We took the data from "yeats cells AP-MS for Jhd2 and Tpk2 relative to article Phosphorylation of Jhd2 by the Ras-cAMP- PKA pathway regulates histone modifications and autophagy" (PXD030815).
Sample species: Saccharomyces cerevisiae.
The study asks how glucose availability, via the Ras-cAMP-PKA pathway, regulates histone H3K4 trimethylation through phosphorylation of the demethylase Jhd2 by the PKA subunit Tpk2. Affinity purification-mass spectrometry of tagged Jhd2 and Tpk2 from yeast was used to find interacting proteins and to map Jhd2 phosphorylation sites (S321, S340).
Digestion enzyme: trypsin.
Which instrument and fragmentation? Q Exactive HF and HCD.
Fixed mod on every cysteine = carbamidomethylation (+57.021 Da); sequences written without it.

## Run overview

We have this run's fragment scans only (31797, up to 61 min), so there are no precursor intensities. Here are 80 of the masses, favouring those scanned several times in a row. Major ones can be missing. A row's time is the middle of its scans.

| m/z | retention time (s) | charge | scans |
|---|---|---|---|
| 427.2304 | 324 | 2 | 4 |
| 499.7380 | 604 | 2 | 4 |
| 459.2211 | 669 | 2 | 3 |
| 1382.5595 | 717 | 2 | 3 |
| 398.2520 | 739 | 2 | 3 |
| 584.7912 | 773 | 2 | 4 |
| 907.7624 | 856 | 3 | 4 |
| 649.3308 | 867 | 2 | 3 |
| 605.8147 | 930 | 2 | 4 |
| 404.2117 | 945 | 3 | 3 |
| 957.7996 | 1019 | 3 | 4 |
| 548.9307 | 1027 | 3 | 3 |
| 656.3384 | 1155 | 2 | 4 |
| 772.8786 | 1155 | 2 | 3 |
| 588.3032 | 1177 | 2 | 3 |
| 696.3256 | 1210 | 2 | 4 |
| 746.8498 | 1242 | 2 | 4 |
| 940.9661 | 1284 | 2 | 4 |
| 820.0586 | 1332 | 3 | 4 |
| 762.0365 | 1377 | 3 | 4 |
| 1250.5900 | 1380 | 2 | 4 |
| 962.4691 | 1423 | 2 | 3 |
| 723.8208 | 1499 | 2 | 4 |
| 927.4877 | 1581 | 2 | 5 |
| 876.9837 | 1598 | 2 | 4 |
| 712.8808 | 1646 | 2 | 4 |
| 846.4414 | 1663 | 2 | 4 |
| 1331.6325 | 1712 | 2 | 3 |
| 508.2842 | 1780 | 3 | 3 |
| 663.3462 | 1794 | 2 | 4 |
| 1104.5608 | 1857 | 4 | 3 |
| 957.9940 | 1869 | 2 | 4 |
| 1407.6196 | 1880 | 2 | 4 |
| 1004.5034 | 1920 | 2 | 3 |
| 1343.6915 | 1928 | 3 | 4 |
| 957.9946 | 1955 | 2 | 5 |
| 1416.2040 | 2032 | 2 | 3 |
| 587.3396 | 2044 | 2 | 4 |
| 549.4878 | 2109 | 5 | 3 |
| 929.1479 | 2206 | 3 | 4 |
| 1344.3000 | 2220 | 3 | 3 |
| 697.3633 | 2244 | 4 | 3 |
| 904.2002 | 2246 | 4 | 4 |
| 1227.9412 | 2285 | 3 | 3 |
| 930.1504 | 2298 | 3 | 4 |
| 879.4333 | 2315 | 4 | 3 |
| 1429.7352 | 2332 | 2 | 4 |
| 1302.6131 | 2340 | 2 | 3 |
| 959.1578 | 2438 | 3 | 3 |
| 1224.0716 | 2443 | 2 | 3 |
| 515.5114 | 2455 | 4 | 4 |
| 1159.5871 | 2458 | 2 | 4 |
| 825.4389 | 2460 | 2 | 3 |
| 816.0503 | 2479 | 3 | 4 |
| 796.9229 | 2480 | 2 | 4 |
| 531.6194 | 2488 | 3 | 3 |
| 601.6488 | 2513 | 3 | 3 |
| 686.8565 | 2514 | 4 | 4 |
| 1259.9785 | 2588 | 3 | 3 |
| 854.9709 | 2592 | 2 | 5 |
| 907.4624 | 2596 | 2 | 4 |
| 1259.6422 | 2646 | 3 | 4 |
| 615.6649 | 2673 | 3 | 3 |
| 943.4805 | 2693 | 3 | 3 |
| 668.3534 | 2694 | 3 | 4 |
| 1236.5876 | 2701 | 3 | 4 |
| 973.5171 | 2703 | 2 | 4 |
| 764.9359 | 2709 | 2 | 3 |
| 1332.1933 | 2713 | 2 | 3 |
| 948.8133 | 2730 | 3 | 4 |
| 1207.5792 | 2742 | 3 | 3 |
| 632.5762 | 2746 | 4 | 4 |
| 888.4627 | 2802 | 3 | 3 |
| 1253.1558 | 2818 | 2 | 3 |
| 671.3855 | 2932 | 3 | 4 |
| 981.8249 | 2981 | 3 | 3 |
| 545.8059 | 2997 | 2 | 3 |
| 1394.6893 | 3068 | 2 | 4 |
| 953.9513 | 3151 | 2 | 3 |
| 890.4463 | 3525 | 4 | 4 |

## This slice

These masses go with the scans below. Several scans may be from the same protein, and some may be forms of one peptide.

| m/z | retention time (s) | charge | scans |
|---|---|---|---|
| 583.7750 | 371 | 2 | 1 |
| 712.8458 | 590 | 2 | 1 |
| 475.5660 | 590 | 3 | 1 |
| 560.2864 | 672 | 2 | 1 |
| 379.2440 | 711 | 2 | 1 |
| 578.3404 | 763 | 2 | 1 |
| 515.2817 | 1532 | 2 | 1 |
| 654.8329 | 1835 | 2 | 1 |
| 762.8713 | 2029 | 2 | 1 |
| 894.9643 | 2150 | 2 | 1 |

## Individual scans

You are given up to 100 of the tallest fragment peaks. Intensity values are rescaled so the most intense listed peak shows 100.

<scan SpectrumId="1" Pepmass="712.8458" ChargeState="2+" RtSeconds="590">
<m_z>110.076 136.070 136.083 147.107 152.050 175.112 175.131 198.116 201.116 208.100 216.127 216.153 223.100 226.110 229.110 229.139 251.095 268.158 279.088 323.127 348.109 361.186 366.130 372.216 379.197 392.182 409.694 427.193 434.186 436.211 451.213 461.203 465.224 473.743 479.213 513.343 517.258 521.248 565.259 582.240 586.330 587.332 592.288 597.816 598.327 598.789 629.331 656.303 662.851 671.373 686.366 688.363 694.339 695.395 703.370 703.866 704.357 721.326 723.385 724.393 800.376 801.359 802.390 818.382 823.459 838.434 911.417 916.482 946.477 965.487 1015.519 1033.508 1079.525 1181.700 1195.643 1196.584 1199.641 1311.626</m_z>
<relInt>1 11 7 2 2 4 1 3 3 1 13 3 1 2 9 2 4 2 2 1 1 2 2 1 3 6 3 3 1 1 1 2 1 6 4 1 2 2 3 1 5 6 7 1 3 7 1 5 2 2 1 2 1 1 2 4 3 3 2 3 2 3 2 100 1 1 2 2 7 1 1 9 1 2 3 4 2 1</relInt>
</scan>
Assigned peaks:
y4 521.248
y5 592.288
y6 721.326
y7 818.382
y7++ 409.694
y8 946.477
y8++ 473.743
y9 1033.508
y9++ 517.258
y10++ 598.789
y11++ 656.303
b3 392.182
b4 479.213
b6 704.357
y7-H2O 800.376
y7-NH3 801.359
y8-NH3++ 465.224
b4-H2O 461.203
YSK-H2O internal 361.186
DYS internal 366.130
YSK internal 379.197
Peptide: IDYSKPEATNMR - 99%
Source protein: Deoxyhypusine synthase (DYS1, P38791)

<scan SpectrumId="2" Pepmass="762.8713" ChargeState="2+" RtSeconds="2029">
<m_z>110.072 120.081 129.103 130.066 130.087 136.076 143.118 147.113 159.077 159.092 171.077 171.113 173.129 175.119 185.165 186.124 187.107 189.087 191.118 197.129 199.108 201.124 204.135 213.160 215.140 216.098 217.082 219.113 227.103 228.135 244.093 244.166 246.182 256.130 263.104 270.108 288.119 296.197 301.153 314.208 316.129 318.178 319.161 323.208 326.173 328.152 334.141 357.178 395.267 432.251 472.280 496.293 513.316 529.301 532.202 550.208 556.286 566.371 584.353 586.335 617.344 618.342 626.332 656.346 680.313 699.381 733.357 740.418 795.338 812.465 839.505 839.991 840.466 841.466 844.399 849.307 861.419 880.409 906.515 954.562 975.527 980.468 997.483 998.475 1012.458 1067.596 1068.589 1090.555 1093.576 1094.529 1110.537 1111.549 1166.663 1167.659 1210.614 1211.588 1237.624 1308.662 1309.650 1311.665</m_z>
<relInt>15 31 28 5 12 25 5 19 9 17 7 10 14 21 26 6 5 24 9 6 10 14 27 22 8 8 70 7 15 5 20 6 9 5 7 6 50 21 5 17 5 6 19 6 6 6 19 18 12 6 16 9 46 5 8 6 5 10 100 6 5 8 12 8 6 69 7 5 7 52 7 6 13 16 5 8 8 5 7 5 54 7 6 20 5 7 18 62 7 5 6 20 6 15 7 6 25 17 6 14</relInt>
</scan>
Assigned peaks:
y1 175.119
y4 513.316
y5 584.353
y6 699.381
y7 812.465
y8 975.527
y9 1090.555
y10 1237.624
y11 1308.662
b2 217.082
b3 288.119
y4-NH3 496.293
b3-H2O 270.108
b5-H2O 532.202
a2 189.087
AF-CO internal 191.118
AF internal 219.113
FD internal 263.104
AFD internal 334.141
F immonium 120.081
Y immonium 136.076
Peptide: SEAFDYLDAPIQR - 99%
Source protein: Pyruvate dehydrogenase E1 component subunit beta, mitochondrial (PDB1, P32473)

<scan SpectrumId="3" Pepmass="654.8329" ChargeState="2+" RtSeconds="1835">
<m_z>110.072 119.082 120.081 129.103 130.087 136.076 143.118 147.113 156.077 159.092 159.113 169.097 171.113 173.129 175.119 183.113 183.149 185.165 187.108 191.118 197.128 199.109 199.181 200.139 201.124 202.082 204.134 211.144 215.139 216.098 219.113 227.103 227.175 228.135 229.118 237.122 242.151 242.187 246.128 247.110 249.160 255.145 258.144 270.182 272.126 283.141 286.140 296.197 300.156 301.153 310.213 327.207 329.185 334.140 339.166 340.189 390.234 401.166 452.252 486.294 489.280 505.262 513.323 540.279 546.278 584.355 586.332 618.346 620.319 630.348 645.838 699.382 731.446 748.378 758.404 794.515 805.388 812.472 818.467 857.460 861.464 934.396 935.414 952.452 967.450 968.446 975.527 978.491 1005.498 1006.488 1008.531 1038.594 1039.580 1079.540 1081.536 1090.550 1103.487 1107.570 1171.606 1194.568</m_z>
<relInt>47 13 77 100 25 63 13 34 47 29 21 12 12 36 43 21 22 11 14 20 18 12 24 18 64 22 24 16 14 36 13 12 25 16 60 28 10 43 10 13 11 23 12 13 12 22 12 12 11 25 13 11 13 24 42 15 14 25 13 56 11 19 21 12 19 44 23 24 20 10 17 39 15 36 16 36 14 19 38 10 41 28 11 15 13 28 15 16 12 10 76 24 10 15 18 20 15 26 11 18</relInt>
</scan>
Compared with scan 2, this peptide measures about 216.08 Da lighter. The peaks in common include scan 2's y1, y4, y5, y6, y7, y8 and y9.
Assigned peaks:
y1 175.119
y4 513.323
y5 584.355
y6 699.382
y7 812.472
y8 975.527
y9 1090.550
b2 219.113
b3 334.140
b9 1006.488
a2 191.118
a9 978.491
parent-H2O++ 645.838
F immonium 120.081
Y immonium 136.076
Peptide: AFDYLDAPIQR - 98%
Source protein: Pyruvate dehydrogenase E1 component subunit beta, mitochondrial (PDB1, P32473)

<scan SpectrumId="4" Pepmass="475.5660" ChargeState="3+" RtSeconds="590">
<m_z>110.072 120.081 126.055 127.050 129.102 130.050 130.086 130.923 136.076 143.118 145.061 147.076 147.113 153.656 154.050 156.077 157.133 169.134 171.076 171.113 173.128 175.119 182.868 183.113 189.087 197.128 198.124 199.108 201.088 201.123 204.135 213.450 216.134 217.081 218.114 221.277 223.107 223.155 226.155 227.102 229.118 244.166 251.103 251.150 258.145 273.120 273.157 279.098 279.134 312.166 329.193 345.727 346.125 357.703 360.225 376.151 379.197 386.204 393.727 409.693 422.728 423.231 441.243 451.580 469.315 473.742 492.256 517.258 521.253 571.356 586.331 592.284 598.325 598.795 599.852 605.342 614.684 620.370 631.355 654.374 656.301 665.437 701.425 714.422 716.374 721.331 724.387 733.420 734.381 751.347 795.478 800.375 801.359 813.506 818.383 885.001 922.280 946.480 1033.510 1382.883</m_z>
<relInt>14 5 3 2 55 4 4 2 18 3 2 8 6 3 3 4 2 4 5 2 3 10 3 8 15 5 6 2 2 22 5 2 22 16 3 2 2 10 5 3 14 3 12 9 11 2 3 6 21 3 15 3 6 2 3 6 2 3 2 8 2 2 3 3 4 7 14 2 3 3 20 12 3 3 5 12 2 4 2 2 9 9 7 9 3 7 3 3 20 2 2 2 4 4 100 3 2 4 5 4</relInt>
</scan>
Same neutral mass as scan 1, in a different charge state and at about the same time. Shared peaks include that scan's y7, y7++, y8, y8++, y9, y9++, y10++ and y11++.
Assigned peaks:
y1 175.119
y4 521.253
y5 592.284
y6 721.331
y7 818.383
y7++ 409.693
y8 946.480
y8++ 473.742
y9 1033.510
y9++ 517.258
y10++ 598.795
y11++ 656.301
b2 229.118
y7-H2O 800.375
y7-NH3 801.359
a2 201.123
YSK internal 379.197
Y immonium 136.076
Peptide: IDYSKPEATNMR - 99%
Source protein: Deoxyhypusine synthase (DYS1, P38791)

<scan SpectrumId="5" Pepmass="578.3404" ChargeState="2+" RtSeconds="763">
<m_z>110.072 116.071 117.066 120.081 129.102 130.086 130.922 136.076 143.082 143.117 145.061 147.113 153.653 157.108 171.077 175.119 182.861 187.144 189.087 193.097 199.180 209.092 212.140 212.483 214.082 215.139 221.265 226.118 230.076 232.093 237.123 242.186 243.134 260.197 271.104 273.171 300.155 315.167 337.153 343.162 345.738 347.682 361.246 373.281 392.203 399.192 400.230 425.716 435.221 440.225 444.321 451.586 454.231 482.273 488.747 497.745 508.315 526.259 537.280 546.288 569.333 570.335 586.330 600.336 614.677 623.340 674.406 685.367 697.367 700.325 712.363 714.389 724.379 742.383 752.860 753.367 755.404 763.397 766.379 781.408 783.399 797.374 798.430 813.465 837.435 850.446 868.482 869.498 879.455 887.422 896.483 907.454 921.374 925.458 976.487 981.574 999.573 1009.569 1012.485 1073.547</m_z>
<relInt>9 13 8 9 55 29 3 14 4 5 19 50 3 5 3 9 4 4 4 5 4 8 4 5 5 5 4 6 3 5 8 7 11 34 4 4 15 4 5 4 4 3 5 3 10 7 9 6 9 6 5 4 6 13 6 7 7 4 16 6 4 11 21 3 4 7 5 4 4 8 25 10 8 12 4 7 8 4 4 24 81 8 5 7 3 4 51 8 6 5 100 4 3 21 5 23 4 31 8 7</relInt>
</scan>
Assigned peaks:
y1 147.113
y2 260.197
y3 373.281
y4 444.321
y6 674.406
y9 999.573
b4 482.273
b6 712.363
b7 783.399
b7++ 392.203
b8 896.483
b9 1009.569
y1-H2O 129.102
y1-NH3 130.086
y2-H2O 242.186
b6-H2O++ 347.682
b7-NH3 766.379
b8-NH3 879.455
a7 755.404
a9 981.574
parent-H2O++ 569.333
Peptide: RPLDTEAIIK - 99%
Source protein: Pyruvate dehydrogenase E1 component subunit beta, mitochondrial (PDB1, P32473)

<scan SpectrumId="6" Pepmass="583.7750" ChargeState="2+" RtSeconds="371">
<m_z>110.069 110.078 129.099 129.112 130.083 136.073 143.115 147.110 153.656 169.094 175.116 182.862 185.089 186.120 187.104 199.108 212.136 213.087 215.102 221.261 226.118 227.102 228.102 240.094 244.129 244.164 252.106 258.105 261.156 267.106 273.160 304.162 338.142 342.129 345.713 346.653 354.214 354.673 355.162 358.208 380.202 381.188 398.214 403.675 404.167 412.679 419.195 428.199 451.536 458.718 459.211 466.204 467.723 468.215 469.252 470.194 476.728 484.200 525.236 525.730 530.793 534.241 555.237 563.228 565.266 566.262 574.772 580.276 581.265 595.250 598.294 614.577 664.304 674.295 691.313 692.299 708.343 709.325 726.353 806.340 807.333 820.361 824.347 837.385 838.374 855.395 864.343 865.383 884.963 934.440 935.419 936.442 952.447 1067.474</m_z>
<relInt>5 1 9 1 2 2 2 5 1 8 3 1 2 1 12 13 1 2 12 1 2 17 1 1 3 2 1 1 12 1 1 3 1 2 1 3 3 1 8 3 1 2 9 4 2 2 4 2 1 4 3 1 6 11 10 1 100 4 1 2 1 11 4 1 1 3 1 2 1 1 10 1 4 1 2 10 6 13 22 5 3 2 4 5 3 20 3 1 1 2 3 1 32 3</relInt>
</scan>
Assigned peaks:
y2 261.156
y3 398.214
y4 469.252
y5 598.294
y6 726.353
y7 855.395
y7++ 428.199
y8 952.447
y8++ 476.728
y9 1067.474
y9++ 534.241
b2 215.102
y2-NH3 244.129
y3-H2O 380.202
y3-NH3 381.188
y5-NH3 581.265
y6-H2O 708.343
y6-NH3 709.325
y6-H2O++ 354.673
y7-H2O 837.385
y7-NH3 838.374
y7-H2O++ 419.195
y8-H2O 934.440
y8-NH3 935.419
y8-H2O++ 467.723
y8-NH3++ 468.215
y9-H2O++ 525.236
y9-NH3++ 525.730
parent-H2O++ 574.772
PE-CO internal 199.108
DP internal 213.087
PE internal 227.102
DPE internal 342.129
PEQ internal 355.162
QEAH internal 466.204
PEQE internal 484.200
PEQEA internal 555.237
PEQEAH internal 692.299
Peptide: VDPEQEAHNK - 99%
Source protein: 26S proteasome subunit RPT4 (RPT4, P53549)

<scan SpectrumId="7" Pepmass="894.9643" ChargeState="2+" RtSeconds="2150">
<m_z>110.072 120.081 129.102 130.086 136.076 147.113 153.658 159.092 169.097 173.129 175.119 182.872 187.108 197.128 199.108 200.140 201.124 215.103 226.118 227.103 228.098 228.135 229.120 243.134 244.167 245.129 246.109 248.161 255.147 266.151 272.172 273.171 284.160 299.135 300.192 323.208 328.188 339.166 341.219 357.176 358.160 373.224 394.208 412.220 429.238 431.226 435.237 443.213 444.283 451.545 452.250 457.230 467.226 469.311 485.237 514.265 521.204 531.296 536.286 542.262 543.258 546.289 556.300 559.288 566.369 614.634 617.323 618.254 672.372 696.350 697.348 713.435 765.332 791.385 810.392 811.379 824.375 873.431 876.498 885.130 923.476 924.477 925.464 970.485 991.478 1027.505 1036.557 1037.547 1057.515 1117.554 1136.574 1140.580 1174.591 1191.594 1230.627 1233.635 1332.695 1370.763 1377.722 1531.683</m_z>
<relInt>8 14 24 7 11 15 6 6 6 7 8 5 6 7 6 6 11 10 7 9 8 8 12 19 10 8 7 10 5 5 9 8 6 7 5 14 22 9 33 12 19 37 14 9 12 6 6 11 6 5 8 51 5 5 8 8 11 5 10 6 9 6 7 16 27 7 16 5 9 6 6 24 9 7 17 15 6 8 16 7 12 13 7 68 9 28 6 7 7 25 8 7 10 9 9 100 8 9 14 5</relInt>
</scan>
Assigned peaks:
y1 147.113
y2 244.167
y3 341.219
y4 469.311
y6 713.435
y7 876.498
y9 1136.574
y10 1233.635
y10++ 617.323
y11 1332.695
b2 215.103
b3 328.188
b4 457.230
b5 556.300
y1-H2O 129.102
y1-NH3 130.086
y3-H2O 323.208
a2 187.108
a3 300.192
DIE internal 358.160
PFK internal 373.224
PMEY internal 521.204
YPFK internal 536.286
PMEYPF internal 765.332
F immonium 120.081
Y immonium 136.076
Peptide: VDIEVPMEYPFKPPK - 98%
Source protein: Ubiquitin-conjugating enzyme E2 1 (UBC1, P21734)

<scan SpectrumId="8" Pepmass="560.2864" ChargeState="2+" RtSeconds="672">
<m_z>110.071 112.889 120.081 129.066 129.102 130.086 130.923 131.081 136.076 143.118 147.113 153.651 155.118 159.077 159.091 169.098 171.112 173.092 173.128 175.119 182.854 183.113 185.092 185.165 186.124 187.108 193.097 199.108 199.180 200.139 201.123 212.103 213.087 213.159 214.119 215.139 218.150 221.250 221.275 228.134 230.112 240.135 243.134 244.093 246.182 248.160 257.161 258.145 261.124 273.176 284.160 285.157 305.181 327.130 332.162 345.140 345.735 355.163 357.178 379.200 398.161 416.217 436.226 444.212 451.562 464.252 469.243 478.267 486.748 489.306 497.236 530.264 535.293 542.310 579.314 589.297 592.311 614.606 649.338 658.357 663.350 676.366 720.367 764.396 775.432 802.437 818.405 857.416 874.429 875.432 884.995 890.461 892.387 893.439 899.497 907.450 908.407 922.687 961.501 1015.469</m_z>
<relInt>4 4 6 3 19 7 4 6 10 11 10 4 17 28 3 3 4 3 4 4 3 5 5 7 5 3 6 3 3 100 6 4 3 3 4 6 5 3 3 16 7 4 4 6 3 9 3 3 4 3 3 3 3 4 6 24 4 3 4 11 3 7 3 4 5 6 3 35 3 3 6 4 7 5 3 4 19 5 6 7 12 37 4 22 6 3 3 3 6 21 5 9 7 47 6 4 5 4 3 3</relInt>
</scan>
Assigned peaks:
y1 147.113
y2 218.150
y4 478.267
y5 579.314
y6 676.366
y7 775.432
y8 890.461
y9 961.501
b2 159.077
b3 230.112
b4 345.140
b5 444.212
y1-H2O 129.102
y1-NH3 130.086
y2-H2O 200.139
y2-NH3 201.123
y6-H2O 658.357
b3-H2O 212.103
b4-H2O 327.130
a2 131.081
a5 416.217
GAD internal 244.093
PYA internal 332.162
PTPYA internal 530.264
Y immonium 136.076
Peptide: TGADVPTPYAK - 99%
Source protein: Pyruvate dehydrogenase E1 component subunit beta, mitochondrial (PDB1, P32473)

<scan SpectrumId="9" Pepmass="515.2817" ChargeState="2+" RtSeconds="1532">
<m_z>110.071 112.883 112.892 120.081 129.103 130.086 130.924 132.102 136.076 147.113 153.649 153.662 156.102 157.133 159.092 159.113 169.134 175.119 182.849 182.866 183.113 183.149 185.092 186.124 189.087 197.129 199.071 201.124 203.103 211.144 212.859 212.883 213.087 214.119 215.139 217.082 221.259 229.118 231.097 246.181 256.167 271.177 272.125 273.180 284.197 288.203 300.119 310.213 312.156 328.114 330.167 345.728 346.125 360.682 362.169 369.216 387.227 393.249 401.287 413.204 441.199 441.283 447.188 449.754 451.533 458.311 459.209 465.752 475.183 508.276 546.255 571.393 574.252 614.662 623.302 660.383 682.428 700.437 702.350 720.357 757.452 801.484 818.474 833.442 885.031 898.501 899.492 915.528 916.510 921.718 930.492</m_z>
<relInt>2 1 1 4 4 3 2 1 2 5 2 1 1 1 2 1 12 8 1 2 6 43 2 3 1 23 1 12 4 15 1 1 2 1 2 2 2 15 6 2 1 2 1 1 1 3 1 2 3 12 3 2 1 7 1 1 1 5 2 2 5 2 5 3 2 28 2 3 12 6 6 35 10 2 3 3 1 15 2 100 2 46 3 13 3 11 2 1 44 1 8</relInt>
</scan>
Assigned peaks:
y1 147.113
y2 246.181
y3 393.249
y4 508.276
y5 623.302
y5++ 312.156
y6 720.357
y6++ 360.682
y7 833.442
y8 930.492
y8++ 465.752
b2 197.129
b3 310.213
y1-H2O 129.103
y1-NH3 130.086
y6-H2O 702.350
a2 169.134
PDD internal 328.114
DFV internal 362.169
IPDD internal 441.199
PDDF internal 475.183
PDDFV internal 574.252
F immonium 120.081
Peptide: VPIPDDFVK - 90%
Source protein: Deoxyhypusine synthase (DYS1, P38791)

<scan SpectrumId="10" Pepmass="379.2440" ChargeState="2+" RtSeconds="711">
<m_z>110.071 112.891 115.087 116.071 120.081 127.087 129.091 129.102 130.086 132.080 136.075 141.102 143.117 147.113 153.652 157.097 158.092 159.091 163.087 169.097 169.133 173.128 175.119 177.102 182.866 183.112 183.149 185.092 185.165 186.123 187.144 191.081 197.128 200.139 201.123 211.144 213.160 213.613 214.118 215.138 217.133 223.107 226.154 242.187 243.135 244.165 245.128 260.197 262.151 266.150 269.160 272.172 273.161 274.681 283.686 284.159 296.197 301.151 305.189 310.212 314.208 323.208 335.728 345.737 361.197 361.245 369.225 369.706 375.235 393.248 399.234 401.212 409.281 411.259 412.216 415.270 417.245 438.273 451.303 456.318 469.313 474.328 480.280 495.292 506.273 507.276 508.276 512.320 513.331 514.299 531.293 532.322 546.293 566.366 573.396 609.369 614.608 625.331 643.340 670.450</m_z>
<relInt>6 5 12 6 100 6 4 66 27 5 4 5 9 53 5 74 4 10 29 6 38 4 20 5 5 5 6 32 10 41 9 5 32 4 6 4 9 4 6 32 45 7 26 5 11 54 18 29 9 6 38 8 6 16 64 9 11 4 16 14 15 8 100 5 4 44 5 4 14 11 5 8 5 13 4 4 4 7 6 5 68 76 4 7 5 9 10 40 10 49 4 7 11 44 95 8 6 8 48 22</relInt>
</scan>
Assigned peaks:
y1 147.113
y2 260.197
y3 361.245
y4 474.328
y5 573.396
y6 670.450
y6++ 335.728
b2 185.092
b3 284.159
y1-H2O 129.102
y1-NH3 130.086
y2-H2O 242.187
y4-H2O 456.318
b3-H2O 266.150
b5-H2O 480.280
a2 157.097
VIT-H2O internal 296.197
PVI internal 310.212
VIT internal 314.208
PVIT internal 411.259
Peptide: SPVITLK - 99%
Source protein: Ubiquitin-conjugating enzyme E2 1 (UBC1, P21734)

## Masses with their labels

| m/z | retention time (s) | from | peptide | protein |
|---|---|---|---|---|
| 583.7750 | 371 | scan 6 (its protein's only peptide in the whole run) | VDPEQEAHNK | RPT4 (rests on one peptide) |
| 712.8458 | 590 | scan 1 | IDYSKPEATNMR | DYS1 |
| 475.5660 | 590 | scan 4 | IDYSKPEATNMR | DYS1 |
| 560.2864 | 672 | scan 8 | TGADVPTPYAK | PDB1 |
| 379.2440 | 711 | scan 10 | SPVITLK | UBC1 |
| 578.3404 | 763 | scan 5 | RPLDTEAIIK | PDB1 |
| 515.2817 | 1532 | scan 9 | VPIPDDFVK | DYS1 |
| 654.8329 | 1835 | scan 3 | AFDYLDAPIQR | PDB1 |
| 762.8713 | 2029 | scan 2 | SEAFDYLDAPIQR | PDB1 |
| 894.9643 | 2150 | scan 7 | VDIEVPMEYPFKPPK | UBC1 |

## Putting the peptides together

- Scans 1, 4 and 9: 2 peptides of Deoxyhypusine synthase (DYS1, P38791). These scans cover residues 21-29 and 33-44 of its 387 residues.
- Scans 2, 3, 5 and 8: 4 peptides of Pyruvate dehydrogenase E1 component subunit beta, mitochondrial (PDB1, P32473). These scans cover residues 278-287, 318-330 and 332-342 of its 366 residues.
- Scans 7 and 10: 2 peptides of Ubiquitin-conjugating enzyme E2 1 (UBC1, P21734). These scans cover residues 54-68 and 97-103 of its 215 residues.